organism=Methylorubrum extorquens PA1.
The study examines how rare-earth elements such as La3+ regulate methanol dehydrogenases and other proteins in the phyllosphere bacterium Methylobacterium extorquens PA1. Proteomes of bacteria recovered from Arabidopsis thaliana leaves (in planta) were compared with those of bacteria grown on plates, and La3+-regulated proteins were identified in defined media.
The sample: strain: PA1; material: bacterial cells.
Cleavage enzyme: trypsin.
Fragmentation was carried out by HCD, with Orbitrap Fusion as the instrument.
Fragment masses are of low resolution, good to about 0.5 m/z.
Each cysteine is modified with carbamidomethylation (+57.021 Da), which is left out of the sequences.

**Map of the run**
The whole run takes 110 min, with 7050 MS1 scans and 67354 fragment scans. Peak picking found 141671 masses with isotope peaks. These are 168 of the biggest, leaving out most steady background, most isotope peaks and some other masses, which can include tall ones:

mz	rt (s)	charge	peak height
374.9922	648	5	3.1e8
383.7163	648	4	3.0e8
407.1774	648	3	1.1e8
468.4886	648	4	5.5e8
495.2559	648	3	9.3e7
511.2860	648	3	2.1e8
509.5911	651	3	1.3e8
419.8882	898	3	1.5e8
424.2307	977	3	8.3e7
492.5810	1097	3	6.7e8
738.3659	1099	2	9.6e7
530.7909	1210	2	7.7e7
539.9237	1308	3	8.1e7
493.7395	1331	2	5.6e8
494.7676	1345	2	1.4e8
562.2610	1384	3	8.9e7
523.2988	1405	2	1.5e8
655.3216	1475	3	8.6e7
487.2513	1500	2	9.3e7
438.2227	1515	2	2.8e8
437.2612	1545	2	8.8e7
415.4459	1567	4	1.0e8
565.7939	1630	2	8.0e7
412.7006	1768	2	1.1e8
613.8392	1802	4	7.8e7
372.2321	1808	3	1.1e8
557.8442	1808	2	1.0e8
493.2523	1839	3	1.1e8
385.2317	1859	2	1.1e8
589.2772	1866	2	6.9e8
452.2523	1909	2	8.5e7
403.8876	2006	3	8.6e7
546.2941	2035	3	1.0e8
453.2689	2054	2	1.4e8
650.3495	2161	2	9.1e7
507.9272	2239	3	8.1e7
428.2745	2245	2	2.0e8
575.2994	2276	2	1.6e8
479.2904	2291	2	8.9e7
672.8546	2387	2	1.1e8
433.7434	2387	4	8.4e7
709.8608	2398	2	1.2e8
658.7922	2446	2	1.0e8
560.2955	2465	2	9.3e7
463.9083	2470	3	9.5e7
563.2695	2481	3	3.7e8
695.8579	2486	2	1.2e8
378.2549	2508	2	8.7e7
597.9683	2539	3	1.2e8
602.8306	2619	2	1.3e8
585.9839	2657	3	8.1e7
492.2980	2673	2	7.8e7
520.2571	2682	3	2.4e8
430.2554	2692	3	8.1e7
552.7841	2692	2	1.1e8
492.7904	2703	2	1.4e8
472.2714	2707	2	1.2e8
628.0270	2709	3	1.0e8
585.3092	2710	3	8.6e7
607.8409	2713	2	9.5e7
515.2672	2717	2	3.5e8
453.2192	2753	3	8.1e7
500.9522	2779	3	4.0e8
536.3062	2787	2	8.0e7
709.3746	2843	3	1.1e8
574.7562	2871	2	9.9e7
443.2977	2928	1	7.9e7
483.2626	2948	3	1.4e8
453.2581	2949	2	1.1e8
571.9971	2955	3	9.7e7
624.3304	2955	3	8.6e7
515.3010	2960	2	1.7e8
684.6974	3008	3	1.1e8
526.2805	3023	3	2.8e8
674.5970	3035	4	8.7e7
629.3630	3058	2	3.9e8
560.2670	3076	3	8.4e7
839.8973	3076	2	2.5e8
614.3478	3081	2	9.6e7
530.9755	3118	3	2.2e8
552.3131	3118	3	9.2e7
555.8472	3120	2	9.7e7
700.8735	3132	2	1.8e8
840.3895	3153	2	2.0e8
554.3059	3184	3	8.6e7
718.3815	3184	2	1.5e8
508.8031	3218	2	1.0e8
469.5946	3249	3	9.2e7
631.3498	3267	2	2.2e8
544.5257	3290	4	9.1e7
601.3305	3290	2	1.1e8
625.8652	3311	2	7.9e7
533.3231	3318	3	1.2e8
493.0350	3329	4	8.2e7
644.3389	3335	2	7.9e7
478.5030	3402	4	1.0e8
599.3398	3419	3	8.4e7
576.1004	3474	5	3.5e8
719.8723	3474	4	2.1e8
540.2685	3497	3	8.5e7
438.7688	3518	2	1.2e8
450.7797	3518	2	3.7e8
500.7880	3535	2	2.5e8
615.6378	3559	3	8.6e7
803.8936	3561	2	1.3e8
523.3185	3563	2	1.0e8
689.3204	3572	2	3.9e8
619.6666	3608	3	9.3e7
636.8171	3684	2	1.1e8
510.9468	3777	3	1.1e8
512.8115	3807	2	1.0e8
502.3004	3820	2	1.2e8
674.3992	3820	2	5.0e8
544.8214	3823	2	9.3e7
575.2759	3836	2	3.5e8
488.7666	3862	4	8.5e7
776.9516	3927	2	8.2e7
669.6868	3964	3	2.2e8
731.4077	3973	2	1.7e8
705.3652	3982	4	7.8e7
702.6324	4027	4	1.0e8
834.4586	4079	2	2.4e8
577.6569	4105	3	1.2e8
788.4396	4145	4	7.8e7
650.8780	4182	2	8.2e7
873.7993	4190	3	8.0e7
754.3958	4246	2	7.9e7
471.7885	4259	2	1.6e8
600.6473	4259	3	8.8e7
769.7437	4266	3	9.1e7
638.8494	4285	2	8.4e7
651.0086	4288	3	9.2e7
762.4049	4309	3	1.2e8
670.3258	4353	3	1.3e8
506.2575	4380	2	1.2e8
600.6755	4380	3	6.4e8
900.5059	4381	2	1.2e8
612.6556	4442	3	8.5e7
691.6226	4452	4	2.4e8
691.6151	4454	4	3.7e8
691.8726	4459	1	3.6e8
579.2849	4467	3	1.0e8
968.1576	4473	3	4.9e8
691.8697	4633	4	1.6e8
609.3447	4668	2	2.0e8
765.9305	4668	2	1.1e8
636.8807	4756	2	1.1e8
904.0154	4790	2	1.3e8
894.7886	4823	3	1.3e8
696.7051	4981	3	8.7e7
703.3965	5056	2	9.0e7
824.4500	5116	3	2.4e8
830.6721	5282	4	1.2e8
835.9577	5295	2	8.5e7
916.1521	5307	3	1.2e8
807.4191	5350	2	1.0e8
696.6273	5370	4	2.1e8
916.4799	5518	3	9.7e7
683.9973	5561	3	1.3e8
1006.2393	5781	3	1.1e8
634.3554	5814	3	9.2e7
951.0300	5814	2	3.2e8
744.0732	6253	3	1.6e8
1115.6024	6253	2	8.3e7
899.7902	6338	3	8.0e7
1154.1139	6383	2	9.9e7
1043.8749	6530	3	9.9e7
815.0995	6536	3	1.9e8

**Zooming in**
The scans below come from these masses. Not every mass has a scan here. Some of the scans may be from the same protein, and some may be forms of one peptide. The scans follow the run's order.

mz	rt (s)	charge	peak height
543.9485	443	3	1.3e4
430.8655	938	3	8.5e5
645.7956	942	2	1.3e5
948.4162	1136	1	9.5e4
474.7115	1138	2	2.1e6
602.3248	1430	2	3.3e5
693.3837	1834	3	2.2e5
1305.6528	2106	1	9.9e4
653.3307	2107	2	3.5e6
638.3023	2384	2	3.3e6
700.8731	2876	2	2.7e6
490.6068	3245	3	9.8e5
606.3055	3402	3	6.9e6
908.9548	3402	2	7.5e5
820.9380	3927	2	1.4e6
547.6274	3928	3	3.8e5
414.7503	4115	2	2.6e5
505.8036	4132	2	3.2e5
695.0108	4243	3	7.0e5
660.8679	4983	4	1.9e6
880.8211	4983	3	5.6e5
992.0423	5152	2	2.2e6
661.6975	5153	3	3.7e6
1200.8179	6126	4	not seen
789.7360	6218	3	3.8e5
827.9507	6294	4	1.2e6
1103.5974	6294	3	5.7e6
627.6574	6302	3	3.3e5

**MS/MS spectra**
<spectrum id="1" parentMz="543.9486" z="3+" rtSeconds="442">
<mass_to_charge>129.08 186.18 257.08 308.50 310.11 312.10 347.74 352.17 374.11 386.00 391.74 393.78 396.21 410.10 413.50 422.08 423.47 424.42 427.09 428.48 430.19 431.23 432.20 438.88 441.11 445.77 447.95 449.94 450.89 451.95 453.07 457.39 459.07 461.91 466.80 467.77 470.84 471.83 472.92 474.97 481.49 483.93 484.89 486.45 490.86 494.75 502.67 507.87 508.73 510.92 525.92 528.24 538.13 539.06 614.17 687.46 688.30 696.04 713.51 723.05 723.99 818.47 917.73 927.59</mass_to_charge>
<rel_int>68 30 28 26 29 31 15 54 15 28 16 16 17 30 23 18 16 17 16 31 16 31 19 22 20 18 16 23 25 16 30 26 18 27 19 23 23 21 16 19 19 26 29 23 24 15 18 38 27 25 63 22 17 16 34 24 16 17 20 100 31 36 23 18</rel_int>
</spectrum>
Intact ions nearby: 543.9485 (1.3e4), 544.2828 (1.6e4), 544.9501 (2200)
Peptide: GKAEQQAVDSGKGQAR
Certainty: confident, 99%
Source protein: Tetratricopeptide repeat protein (KEC54_04330, A0AAX3WJ57, Methylorubrum extorquens)
Annotation:
y14++ 723.05
b3++ 129.08
y7++ 352.17
b10++ 507.87
y8+ 818.47
y4+ 431.23
b2+ 186.18
b3+ 257.08
b4+ 386.00
y13++ 687.46
b9+ 927.59
precursor-H2O+++ 538.13
y10++ 494.75
y3+ 374.11

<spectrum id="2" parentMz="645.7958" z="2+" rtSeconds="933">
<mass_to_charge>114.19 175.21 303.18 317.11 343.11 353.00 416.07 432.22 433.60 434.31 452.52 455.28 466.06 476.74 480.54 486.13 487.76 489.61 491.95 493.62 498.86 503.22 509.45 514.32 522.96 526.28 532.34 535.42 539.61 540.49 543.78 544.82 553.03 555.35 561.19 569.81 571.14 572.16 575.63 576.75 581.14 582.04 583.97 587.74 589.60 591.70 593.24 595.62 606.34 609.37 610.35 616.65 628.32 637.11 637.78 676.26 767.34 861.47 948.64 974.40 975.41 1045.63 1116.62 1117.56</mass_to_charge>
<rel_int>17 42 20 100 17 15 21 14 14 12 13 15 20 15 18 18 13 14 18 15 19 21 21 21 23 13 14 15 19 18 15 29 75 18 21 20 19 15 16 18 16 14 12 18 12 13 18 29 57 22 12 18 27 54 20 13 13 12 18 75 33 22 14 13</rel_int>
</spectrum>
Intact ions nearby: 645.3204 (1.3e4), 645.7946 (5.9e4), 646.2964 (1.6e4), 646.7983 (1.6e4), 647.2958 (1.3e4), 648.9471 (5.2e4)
Peptide: ADRSWNEDAAR
Certainty: confident, 99%
Source protein: Co-chaperone YbbN (BK022_18670, A0A1S1P6F6, Methylorubrum extorquens)
Annotation:
y3+ 317.11
y9++ 553.03
b8+ 974.40
precursor-H2O++ 637.11
y1+ 175.21
b8+ 13C 975.41
b9+ 1045.63
y5+ 561.19
b3+ 343.11
b10+ 1116.62
y4+ 432.22
y7+ 861.47

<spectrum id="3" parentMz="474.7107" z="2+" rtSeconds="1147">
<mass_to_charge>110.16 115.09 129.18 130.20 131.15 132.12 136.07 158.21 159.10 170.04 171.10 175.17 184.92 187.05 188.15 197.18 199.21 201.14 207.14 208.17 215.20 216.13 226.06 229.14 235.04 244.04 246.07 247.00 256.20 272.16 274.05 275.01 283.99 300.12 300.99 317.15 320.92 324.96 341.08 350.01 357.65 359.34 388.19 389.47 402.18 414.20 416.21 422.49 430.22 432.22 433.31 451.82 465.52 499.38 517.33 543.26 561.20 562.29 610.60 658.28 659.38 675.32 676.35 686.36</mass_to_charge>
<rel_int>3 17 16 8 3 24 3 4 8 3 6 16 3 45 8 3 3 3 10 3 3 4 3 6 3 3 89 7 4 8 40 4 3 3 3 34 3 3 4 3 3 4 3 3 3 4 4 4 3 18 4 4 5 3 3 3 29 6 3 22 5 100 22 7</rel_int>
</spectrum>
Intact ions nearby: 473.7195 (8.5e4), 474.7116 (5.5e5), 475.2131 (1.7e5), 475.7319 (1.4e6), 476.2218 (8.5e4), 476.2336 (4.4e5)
Against scan 2, this peptide measures about 342.17 Da lighter. Recurring here: that scan's y1+, y3+, y4+ and y5+.
Peptide: SWNEDAAR
Certainty: confident, 99%
Source protein: Co-chaperone YbbN (BK022_18670, A0A1S1P6F6, Methylorubrum extorquens)
Annotation:
y6+ 675.32
y2+ or a2+ 246.07
b2+ 274.05
y3+ 317.15
y5+ 561.20
y6-NH3+ 658.28
y6+ 13C 676.35
y4+ 432.22
y1+ 175.17
W immonium 159.10
y5+ 13C 562.29
y6-NH3+ 13C 659.38
y4-H2O+ 414.20
y4+ 13C 433.31
y5-H2O+ 543.26
y3-NH3+ 300.12
b3+ 388.19

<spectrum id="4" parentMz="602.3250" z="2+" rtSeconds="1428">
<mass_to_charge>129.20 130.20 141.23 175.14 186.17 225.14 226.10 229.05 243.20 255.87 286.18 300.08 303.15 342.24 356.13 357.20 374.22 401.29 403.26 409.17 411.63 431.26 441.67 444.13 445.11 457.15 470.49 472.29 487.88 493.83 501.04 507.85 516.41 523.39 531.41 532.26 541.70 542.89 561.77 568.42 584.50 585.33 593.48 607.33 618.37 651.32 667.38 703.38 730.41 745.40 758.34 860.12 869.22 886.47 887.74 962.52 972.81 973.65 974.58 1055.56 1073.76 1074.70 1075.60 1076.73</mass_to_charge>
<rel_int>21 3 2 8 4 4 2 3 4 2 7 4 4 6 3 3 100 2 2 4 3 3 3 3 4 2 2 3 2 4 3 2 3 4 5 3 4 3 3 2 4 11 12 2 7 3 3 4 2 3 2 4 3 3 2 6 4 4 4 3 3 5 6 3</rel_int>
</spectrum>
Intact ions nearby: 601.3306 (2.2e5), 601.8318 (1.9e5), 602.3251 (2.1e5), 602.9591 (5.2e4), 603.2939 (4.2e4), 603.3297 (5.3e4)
Peptide: KNMRHYLNK
Certainty: confident, 98%
Source protein: DUF3800 domain-containing protein (TK0001_0182, A0A2N9AHF5, Methylorubrum extorquens)
Annotation:
y3+ or b3+ 374.22
y1-H2O+ 129.20
precursor-H2O++ 593.48
y8+ 1075.60
b2-H2O+ 225.14
y8+ 13C 1076.73
b5+ 667.38

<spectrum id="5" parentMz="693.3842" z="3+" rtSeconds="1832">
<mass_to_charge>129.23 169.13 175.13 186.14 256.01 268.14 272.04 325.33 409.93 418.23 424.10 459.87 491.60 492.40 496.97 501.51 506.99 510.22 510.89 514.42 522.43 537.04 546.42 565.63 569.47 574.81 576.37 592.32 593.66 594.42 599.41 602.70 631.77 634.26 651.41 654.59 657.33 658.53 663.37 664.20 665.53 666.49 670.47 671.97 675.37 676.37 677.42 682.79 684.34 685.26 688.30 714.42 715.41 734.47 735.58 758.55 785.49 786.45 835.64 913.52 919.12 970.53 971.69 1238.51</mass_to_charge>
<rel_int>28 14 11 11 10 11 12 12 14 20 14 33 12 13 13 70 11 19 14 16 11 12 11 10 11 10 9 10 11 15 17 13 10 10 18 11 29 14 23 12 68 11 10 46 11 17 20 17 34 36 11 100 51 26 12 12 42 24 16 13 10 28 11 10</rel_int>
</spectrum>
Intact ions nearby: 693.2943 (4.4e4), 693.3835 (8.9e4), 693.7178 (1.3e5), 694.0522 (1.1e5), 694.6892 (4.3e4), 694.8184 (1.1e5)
Peptide: none found

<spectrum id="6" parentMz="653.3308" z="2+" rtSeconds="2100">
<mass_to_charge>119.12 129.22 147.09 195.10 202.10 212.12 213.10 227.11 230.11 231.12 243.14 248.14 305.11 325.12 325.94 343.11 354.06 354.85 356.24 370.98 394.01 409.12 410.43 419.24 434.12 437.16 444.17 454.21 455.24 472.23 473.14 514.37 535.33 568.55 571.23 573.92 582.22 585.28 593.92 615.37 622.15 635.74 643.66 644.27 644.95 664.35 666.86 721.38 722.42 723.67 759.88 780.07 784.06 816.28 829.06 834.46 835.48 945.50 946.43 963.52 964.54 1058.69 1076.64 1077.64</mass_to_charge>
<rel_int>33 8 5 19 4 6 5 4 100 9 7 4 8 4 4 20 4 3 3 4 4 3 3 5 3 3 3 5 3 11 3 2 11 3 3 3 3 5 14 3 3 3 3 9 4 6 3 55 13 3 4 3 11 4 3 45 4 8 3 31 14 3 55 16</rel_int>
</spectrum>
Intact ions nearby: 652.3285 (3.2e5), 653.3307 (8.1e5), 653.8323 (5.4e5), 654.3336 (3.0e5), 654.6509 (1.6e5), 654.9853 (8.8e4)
Peptide: TQLELGETESAK
Certainty: confident, 99%
Source protein: Co-chaperone YbbN (BK022_18670, A0A1S1P6F6, Methylorubrum extorquens)
Annotation:
b2+ 230.11
y10+ 1076.64
y7+ 721.38
y8+ 834.46
y9+ 963.52
b3+ 343.11
y10+ 13C 1077.64
y9+ 13C 964.54
y11-H2O++ 593.92
y7+ 13C 722.42
y5+ 535.33
b4+ 472.23
precursor-H2O++ 644.27
y1-H2O+ 129.22
y3+ 305.11
y9-H2O+ 945.50
y6+ 664.35
b2-H2O+ 212.12
b4-H2O+ 454.21
y1+ 147.09
b5+ 585.28
y8+ 13C 835.48
a2+ 202.10
b3-H2O+ 325.12
b4+ 13C 473.14
y4+ 434.12

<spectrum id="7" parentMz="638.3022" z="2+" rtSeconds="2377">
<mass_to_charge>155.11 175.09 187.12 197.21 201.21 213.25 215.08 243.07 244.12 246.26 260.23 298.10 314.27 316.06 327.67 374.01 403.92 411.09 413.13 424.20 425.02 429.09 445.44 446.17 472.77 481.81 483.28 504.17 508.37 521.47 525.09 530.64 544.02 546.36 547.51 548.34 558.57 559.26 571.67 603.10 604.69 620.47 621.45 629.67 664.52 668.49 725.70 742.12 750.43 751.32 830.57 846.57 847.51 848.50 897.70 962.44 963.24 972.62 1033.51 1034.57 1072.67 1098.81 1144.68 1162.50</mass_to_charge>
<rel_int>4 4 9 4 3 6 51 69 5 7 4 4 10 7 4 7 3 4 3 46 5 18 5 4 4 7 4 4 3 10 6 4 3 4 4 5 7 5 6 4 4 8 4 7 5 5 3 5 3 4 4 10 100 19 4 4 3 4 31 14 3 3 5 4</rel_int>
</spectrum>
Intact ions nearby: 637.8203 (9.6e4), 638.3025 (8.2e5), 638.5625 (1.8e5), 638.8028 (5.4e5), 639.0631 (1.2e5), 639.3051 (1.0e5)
Peptide: IEADPNDFQAR
Certainty: confident, 99%
Source protein: Co-chaperone YbbN (BK022_18670, A0A1S1P6F6, Methylorubrum extorquens)
Annotation:
y7+ 847.51
b2+ 243.07
a2+ 215.08
y7++ 424.20
y9+ 1033.51
y7+ 13C 848.50
b4+ 429.09
y9+ 13C 1034.57
y4+ 521.47
b3+ 314.27
y2+ 246.26
y10-H2O+ 1144.68
y10+ 1162.50
y8+ 962.44
y1+ 175.09
y6+ 750.43

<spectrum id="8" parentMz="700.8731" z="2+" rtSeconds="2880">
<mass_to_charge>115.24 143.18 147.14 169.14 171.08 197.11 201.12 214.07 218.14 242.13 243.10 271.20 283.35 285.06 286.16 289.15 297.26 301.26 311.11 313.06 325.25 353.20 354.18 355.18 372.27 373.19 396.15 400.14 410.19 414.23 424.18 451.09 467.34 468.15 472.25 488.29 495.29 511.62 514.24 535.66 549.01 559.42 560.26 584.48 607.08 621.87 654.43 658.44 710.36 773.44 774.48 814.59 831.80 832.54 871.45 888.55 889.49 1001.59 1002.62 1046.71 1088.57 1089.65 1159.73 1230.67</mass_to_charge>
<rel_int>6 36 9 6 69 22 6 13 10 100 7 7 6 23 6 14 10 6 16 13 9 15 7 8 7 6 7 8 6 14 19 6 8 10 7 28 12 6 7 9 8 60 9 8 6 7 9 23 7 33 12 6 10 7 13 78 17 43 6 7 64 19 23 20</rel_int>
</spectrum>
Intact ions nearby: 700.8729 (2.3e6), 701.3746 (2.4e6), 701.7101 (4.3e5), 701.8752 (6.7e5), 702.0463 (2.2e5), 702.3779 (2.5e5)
Peptide: VAAASLDDVAAQAAK
Certainty: confident, 99%
Source protein: DUF808 domain-containing protein (KEC54_09945, A0AAX3WJR8, Methylorubrum extorquens)
Annotation:
b3+ 242.13
y9+ 888.55
b2+ 171.08
y11+ 1088.57
y6+ 559.42
y10+ 1001.59
a2+ 143.18
y8+ 773.44
y5+ 488.29
y12+ 1159.73
y7+ 658.44
y13+ 1230.67
y11+ 13C 1089.65
y9+ 13C 889.49
y3+ 289.15
y9-NH3+ 871.45
a3+ 214.07
y8+ 13C 774.48
b6-H2O+ 495.29
y2+ 218.14
y1+ 147.14
y6+ 13C 560.26
b5+ 400.14
a5+ 372.27
y3-H2O+ 271.20
y10+ 13C 1002.62
y2-NH3+ 201.12

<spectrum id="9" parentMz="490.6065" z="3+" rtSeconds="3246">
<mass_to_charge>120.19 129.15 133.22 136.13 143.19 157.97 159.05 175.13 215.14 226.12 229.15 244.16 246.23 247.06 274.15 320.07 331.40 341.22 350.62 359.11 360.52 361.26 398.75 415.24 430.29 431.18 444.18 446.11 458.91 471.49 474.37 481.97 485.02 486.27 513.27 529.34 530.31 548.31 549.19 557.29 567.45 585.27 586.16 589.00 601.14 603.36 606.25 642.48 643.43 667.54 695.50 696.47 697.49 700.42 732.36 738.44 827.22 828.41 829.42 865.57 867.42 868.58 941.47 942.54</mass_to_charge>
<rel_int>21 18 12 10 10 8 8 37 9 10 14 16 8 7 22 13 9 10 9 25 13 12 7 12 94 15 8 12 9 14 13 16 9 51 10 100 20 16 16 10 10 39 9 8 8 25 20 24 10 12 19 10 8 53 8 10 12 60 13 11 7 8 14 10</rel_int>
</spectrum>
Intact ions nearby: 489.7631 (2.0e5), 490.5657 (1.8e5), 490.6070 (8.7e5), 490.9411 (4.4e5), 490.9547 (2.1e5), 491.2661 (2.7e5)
Peptide: REEAVDQLVAIAR
Certainty: confident, 99%
Source protein: Co-chaperone YbbN (BK022_18670, A0A1S1P6F6, Methylorubrum extorquens)
Annotation:
y5+ 529.34
y4+ 430.29
b7+ 828.41
b6+ 700.42
b4+ 486.27
b5+ 585.27
y1+ 175.13
y3+ 359.11
y6+ 642.48
y5+ 13C 530.31
a1+ 129.15
y4+ 13C 431.18
b8++ 471.49
b8+ 941.47
y2-NH3+ 229.15
b7+ 13C 829.42
b3+ 415.24
a5+ 557.29
y6+ 13C 643.43
y3-H2O+ 341.22
b8+ 13C 942.54
b6++ 350.62
b5+ 13C 586.16
y2+ 246.23
y8-NH3+ 868.58
y8-H2O+ 867.42

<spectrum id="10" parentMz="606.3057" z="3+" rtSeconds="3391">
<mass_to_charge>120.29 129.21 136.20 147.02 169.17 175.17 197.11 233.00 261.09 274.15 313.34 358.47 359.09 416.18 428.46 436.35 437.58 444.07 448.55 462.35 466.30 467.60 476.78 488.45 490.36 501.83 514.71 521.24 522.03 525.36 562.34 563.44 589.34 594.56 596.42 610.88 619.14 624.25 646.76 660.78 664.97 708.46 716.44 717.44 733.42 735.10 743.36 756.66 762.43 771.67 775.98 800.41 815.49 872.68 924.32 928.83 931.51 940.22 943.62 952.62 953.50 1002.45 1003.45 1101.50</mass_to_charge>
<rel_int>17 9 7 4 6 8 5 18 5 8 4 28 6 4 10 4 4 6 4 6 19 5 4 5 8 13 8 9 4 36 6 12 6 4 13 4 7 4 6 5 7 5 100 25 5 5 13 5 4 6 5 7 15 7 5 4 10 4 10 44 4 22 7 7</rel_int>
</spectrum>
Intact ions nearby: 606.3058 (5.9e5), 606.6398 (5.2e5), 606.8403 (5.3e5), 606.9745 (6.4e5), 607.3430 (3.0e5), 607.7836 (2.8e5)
Peptide: GRPVDAFMGAVPESEVR
Certainty: confident, 99%
Source protein: Co-chaperone YbbN (BK022_18670, A0A1S1P6F6, Methylorubrum extorquens)
Annotation:
y6+ 716.44
b5+ 525.36
y6+ 13C 717.44
b10+ 1002.45
b9++ 466.30
F immonium 120.29
y7+ 815.49
b6+ 596.42
b7+ 743.36
b10++ 501.83
y9+ 943.62
b9+ 931.51
y4+ 490.36
y1+ 175.17
y2+ 274.15
b10+ 13C 1003.45

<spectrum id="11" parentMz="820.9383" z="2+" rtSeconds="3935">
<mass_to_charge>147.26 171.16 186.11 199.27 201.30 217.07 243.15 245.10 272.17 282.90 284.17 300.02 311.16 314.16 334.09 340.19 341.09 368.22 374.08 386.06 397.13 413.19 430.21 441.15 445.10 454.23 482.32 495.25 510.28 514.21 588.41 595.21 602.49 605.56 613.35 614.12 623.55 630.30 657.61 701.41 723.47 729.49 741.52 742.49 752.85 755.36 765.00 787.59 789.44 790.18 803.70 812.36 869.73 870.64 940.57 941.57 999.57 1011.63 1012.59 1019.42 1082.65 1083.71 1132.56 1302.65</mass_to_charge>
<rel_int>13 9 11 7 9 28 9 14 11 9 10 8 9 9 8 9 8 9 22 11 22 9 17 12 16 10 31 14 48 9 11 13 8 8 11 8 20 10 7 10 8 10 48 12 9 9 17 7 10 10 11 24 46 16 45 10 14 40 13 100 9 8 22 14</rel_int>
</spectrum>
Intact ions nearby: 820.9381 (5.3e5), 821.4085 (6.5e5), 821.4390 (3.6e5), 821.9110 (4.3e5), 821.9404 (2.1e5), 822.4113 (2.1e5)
Peptide: MLEANAAAGAPVDGLIK
Certainty: confident, 99%
Source protein: Co-chaperone YbbN (BK022_18670, A0A1S1P6F6, Methylorubrum extorquens)
Annotation:
y7+ 741.52
y9+ 869.73
y10+ 940.57
y11+ 1011.63
a2+ 217.07
b3+ 374.08
y4+ 430.21
b4+ 445.10
y9+ 13C 870.64
b2+ 245.10
y1+ 147.26
y11+ 13C 1012.59
y7+ 13C 742.49
b6-NH3+ 613.35
y10+ 13C 941.57
b7+ 701.41
b6+ 630.30
y4-NH3+ 413.19
b8-NH3+ or y16++ 755.36
y2-NH3+ 243.15
y12+ 1082.65
y7-H2O+ 723.47
a6+ 602.49

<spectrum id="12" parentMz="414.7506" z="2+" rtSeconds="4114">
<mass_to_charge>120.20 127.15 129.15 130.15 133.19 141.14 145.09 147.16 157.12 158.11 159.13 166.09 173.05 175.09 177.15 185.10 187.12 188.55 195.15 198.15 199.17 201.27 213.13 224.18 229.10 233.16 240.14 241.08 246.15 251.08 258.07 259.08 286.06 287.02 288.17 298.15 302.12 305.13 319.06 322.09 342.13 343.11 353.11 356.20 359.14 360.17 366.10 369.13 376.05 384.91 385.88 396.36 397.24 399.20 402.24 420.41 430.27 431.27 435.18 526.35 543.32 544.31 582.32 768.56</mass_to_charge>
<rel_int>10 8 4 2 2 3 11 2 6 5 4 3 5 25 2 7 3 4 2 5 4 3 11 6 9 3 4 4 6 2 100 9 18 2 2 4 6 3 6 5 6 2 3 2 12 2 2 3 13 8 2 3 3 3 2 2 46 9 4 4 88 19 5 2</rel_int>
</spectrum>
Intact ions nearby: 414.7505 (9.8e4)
Peptide: DLGLALAR
Certainty: tentative, 45%
Also possible: DIGLALAR - tentative, 45%; GLDLAAIR - doubtful, 10%
Source protein: DUF808 domain-containing protein (KEC54_09945, A0AAX3WJR8, Methylorubrum extorquens)
Annotation for the first candidate:
a3+ 258.07
y5+ 543.32
y4+ 430.27
y1+ 175.09
y5+ 13C 544.31
b3+ 286.06
y3+ 359.14
b2+ 229.10
y4+ 13C 431.27
y1-H2O+ 157.12
y2+ 246.15
y5-NH3+ 526.35
b4+ 399.20
y3+ 13C 360.17

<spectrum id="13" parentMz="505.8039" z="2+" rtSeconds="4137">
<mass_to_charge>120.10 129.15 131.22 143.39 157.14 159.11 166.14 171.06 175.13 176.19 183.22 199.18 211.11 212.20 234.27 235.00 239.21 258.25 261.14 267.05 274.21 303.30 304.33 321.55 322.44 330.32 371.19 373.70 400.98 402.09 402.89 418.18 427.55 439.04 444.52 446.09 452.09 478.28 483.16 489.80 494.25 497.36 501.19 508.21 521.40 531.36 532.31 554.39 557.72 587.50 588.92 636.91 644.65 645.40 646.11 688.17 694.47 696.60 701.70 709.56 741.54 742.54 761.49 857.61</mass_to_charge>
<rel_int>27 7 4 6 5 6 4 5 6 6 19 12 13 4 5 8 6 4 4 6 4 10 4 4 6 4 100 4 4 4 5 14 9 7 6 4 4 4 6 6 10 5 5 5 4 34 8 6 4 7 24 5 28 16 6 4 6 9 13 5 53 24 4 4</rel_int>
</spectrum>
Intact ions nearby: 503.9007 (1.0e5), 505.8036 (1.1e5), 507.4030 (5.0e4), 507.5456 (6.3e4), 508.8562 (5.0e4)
Peptide: VGIPLLDAGR
Certainty: confident, 99%
Source protein: Helicase C-terminal domain-containing protein (TK0001_5421, A0A2N9AXD7, Methylorubrum extorquens)
Annotation:
y7++ 371.19
y7+ 741.54
y5+ 531.36
y6+ 644.65
y7+ 13C 742.54
y4+ 418.18
y3+ 303.30
y5+ 13C 532.31
a2+ 129.15
y1+ 175.13
b2+ 157.14
b8-H2O+ 761.49

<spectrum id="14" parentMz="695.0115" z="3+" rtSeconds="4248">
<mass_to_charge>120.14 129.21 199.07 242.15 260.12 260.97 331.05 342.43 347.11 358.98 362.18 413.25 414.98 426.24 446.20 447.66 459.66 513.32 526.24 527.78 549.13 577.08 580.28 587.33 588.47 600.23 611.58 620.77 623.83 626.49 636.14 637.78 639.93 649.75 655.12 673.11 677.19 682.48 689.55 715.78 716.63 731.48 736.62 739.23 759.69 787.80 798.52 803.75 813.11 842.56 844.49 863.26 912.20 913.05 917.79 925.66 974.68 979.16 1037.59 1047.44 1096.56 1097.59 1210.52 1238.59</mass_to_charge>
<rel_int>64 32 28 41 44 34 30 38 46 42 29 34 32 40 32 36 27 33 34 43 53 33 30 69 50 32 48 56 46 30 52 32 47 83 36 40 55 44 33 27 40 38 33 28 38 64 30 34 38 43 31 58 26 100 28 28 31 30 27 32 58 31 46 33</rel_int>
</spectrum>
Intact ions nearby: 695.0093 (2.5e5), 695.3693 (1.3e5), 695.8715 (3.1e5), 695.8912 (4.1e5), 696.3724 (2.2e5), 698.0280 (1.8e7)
Peptide: AGMVTGEEVLGELDPTHTAR
Certainty: tentative, 55%
Source protein: Helicase C-terminal domain-containing protein (TK0001_5421, A0A2N9AXD7, Methylorubrum extorquens), if the peptide is right
Annotation:
b12++ 587.33
y10+ 1096.56
y16++ 863.26
y10++ 549.13
y3+ 347.11
b3+ 260.12
y6+ 682.48
y12++ 655.12
b2+ 129.21
y10+ 13C 1097.59
a4+ 331.05
y17++ 912.20

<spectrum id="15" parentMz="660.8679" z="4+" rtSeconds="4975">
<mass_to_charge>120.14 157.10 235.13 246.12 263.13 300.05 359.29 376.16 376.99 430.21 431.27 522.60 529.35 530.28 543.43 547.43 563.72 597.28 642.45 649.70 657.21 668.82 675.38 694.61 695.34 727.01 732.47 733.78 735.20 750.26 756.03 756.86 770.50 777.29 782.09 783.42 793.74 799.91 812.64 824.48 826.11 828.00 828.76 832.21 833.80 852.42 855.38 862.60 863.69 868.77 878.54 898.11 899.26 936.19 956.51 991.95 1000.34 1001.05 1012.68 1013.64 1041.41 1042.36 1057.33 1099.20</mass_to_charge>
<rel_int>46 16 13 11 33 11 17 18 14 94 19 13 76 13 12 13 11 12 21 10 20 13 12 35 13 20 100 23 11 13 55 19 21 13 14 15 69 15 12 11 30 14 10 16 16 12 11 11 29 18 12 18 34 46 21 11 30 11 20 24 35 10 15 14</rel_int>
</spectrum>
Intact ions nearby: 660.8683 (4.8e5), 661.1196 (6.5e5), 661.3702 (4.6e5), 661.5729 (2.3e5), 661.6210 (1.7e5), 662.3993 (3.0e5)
Relative to scan 9, this peptide measures about 1170.64 Da heavier. Shared peaks include that scan's y2+, y3+, y4+, y5+ and y6+. Moved by the same mass, divided by the ion's charge: scan 9's b6++ to 936.19 (b18++ here).
Peptide: FDLALGLNAAGKREEAVDQLVAIAR
Certainty: confident, 99%
Source protein: Co-chaperone YbbN (BK022_18670, A0A1S1P6F6, Methylorubrum extorquens)
Annotation:
y21+++ 732.47
y4+ 430.21
y5+ 529.35
b15++ or y23+++ 793.74
y22+++ 756.03
b18++ 936.19
F immonium 120.14
y20+++ 694.61
y20++ 1041.41
y17++ 899.26
b2+ 263.13
b19++ 1000.34
y16++ 863.69
y7+ 770.50
y6+ 642.45
y18++ 956.51
y19++ 1012.68
y4+ 13C 431.27
b3+ 376.16
y3+ 359.29
y1-H2O+ 157.10
y14++ 799.91
y15++ 828.00
a2+ 235.13
y5+ 13C 530.28
b17++ 878.54
y2+ 246.12

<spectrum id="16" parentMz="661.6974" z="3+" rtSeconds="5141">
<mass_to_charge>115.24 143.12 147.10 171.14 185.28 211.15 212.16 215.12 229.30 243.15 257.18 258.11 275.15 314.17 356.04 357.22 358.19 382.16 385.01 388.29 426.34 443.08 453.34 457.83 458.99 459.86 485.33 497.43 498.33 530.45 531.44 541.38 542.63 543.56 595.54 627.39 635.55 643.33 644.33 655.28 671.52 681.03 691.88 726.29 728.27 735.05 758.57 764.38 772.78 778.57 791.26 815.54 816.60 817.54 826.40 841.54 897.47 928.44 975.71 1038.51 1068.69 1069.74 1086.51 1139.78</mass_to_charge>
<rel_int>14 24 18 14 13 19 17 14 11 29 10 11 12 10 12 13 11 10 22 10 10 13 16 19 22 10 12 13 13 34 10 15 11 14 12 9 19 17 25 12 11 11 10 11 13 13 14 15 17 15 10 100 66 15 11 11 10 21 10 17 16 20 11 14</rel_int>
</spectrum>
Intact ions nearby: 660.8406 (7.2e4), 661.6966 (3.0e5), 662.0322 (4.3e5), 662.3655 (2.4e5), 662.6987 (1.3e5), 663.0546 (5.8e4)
Peptide: AALELAEQAGTLGDLAALQK
Certainty: confident, 99%
Source protein: Co-chaperone YbbN (BK022_18670, A0A1S1P6F6, Methylorubrum extorquens)
Annotation:
y8+ 815.54
y8+ 13C 816.60
y5+ 530.45
b2+ 143.12
b4+ 385.01
y9+ 928.44
y1+ 147.10
y6+ or y13++ 643.33
y7+ 758.57
y2+ 275.15
y2-NH3+ 258.11
b8+ 826.40
y11+ 1086.51
y5+ 13C 531.44
y2-H2O+ 257.18
b9+ 897.47
y3+ 388.29

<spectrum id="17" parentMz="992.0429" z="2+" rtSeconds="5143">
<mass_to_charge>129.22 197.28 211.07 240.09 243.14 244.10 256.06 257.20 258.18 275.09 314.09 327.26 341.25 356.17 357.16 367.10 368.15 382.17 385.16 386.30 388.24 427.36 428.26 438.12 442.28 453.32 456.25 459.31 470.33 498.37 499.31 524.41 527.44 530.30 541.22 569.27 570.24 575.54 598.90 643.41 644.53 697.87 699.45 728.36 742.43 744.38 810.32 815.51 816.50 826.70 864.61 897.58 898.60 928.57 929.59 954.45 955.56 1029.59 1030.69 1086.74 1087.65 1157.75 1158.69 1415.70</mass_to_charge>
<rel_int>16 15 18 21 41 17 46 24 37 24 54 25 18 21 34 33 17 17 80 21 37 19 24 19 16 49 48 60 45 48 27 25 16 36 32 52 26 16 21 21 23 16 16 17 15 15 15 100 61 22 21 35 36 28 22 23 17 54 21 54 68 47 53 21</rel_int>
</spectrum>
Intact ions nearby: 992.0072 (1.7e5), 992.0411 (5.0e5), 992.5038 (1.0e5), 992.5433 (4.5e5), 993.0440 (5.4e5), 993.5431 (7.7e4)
Same neutral mass as scan 16, in a different charge state and at about the same time. Shared peaks include that scan's b4+, b9+, y2+, y3+, y5+, y8+, y9+ and y11+.
Peptide: AALELAEQAGTLGDLAALQK
Certainty: confident, 99%
Source protein: Co-chaperone YbbN (BK022_18670, A0A1S1P6F6, Methylorubrum extorquens)
Annotation:
y8+ 815.51
b4+ 385.16
y8+ 13C 816.50
y4+ 459.31
y11+ 1086.74
y10+ 1029.59
b6+ 569.27
b5+ 498.37
y12+ 1157.75
b3+ 256.06
a5+ 470.33
y3+ 388.24
y5+ 530.30
b9+ 897.58
b4-H2O+ 367.10
y9+ 928.57
b6+ 13C 570.24
y2+ 275.09
b10+ 954.45
y6+ 643.41
y17++ 864.61
y10+ 13C 1030.69
b4+ 13C 386.30
b10+ 13C 955.56
y4-NH3+ 442.28

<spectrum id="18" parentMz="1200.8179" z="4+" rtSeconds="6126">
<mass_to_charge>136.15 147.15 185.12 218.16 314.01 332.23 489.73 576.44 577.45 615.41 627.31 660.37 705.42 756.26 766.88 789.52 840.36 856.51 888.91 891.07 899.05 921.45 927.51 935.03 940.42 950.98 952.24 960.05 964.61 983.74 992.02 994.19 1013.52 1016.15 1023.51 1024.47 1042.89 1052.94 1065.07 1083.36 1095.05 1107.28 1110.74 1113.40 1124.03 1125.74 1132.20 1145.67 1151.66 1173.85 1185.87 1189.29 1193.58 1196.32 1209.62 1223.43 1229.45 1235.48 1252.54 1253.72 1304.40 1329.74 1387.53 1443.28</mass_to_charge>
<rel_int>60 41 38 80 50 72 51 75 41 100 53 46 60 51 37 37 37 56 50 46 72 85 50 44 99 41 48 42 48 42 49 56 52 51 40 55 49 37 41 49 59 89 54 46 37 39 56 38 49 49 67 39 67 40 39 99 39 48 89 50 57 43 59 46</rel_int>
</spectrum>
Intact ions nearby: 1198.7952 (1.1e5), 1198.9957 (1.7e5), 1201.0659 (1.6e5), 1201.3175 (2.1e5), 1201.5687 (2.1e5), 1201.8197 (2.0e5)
Peptide: no peptide assigned

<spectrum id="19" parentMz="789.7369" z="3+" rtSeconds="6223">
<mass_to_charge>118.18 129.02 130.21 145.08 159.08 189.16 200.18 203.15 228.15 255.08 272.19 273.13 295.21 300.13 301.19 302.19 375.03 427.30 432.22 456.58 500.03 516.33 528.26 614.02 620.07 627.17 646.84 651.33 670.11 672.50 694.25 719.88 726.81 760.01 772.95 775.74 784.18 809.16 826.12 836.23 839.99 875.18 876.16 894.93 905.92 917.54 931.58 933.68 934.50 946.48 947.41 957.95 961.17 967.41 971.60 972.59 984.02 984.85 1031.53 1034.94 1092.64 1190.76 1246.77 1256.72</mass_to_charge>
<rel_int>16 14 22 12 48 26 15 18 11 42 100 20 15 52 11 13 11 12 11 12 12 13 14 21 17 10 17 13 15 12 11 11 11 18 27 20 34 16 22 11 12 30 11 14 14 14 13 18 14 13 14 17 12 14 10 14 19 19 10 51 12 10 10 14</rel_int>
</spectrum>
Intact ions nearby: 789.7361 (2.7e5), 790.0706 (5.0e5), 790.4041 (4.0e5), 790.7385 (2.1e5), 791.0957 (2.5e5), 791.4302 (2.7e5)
Peptide: unidentified

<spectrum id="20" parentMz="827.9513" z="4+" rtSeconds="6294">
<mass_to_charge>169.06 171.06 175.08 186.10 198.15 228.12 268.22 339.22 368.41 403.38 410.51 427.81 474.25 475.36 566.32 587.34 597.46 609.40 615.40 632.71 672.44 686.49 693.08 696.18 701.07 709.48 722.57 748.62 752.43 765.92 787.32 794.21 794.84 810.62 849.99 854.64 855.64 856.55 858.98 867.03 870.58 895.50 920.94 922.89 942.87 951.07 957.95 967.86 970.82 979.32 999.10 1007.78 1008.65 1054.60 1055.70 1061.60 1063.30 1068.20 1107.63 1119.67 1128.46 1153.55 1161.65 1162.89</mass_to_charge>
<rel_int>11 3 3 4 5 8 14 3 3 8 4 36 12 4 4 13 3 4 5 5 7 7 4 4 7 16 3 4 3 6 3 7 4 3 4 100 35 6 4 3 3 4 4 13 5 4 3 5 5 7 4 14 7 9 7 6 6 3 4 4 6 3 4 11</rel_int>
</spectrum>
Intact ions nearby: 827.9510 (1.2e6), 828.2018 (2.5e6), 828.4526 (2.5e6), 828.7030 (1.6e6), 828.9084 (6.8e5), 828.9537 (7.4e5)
Peptide: LNIDEHPGVWQQIGQQLGLQSIPAVIAIDR
Certainty: confident, 99%
Source protein: Co-chaperone YbbN (BK022_18670, A0A1S1P6F6, Methylorubrum extorquens)
Annotation:
y8+ 854.64
y8++ 427.81
y8+ 13C 855.64
b12++ 709.48
b18++ 1007.78
b16++ 922.89
y5+ 587.34
y4+ 474.25
b21-H2O++ or b21-NH3++ 1162.89
y10+ 1054.60
b2+ 228.12
y10+ 13C 1055.70
y6+ 686.49
b13++ 765.92
y4+ 13C 475.36
b10+ 1161.65
y1+ 175.08

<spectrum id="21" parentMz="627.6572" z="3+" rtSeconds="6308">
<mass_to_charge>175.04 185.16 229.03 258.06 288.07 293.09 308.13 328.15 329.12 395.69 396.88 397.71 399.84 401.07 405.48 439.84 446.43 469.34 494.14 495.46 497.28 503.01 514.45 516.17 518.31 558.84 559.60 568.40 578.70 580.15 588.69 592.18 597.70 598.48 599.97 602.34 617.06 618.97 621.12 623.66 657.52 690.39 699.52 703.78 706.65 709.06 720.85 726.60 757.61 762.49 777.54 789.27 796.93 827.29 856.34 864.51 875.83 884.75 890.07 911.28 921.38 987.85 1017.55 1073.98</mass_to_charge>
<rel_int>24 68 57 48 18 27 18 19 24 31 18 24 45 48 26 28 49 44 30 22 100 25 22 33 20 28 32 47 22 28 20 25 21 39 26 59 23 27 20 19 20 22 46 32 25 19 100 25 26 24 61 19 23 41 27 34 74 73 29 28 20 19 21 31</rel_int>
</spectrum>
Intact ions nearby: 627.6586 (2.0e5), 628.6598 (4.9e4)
Peptide: no reliable match

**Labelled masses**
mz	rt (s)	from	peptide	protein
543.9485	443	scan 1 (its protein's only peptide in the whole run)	GKAEQQAVDSGKGQAR	Tetratricopeptide repeat protein (A0AAX3WJ57) (rests on one peptide)
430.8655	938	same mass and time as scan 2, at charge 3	ADRSWNEDAAR	Co-chaperone YbbN (A0A1S1P6F6)
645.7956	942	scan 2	ADRSWNEDAAR	Co-chaperone YbbN (A0A1S1P6F6)
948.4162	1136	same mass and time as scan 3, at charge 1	SWNEDAAR	Co-chaperone YbbN (A0A1S1P6F6)
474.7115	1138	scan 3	SWNEDAAR	Co-chaperone YbbN (A0A1S1P6F6)
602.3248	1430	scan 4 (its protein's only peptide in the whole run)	KNMRHYLNK	DUF3800 domain-containing protein (A0A2N9AHF5) (rests on one peptide)
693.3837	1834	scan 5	no label	-
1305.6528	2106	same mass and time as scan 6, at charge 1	TQLELGETESAK	Co-chaperone YbbN (A0A1S1P6F6)
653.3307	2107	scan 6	TQLELGETESAK	Co-chaperone YbbN (A0A1S1P6F6)
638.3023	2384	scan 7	IEADPNDFQAR	Co-chaperone YbbN (A0A1S1P6F6)
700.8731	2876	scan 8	VAAASLDDVAAQAAK	DUF808 domain-containing protein (A0AAX3WJR8)
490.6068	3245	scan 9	REEAVDQLVAIAR	Co-chaperone YbbN (A0A1S1P6F6)
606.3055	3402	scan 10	GRPVDAFMGAVPESEVR	Co-chaperone YbbN (A0A1S1P6F6)
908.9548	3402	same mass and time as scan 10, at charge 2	GRPVDAFMGAVPESEVR	Co-chaperone YbbN (A0A1S1P6F6)
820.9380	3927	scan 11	MLEANAAAGAPVDGLIK	Co-chaperone YbbN (A0A1S1P6F6)
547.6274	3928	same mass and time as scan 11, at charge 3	MLEANAAAGAPVDGLIK	Co-chaperone YbbN (A0A1S1P6F6)
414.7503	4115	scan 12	DLGLALAR (I or L uncertain)	DUF808 domain-containing protein (A0AAX3WJR8)
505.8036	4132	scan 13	VGIPLLDAGR	Helicase C-terminal domain-containing protein (A0A2N9AXD7)
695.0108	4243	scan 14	AGMVTGEEVLGELDPTHTAR (uncertain)	Helicase C-terminal domain-containing protein (A0A2N9AXD7), if the peptide is right
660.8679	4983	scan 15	FDLALGLNAAGKREEAVDQLVAIAR	Co-chaperone YbbN (A0A1S1P6F6)
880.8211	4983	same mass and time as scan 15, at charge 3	FDLALGLNAAGKREEAVDQLVAIAR	Co-chaperone YbbN (A0A1S1P6F6)
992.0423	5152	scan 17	AALELAEQAGTLGDLAALQK	Co-chaperone YbbN (A0A1S1P6F6)
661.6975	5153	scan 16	AALELAEQAGTLGDLAALQK	Co-chaperone YbbN (A0A1S1P6F6)
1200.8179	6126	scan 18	no label	-
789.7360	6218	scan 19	no label	-
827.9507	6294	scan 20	LNIDEHPGVWQQIGQQLGLQSIPAVIAIDR	Co-chaperone YbbN (A0A1S1P6F6)
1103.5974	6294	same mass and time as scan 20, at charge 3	LNIDEHPGVWQQIGQQLGLQSIPAVIAIDR	Co-chaperone YbbN (A0A1S1P6F6)
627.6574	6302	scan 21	no label	-

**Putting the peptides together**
- Scans 2, 3, 6, 7, 9, 10, 11, 15, 16, 17 and 20: 10 peptides of Co-chaperone YbbN (BK022_18670, A0A1S1P6F6, Methylorubrum extorquens). These scans cover residues 1-17, 72-118, 173-184, 205-224 and 226-272 of its 302 residues.
- Scans 8 and 12: 2 peptides of DUF808 domain-containing protein (KEC54_09945, A0AAX3WJR8, Methylorubrum extorquens). These scans cover residues 18-32 and 203-210 of its 330 residues.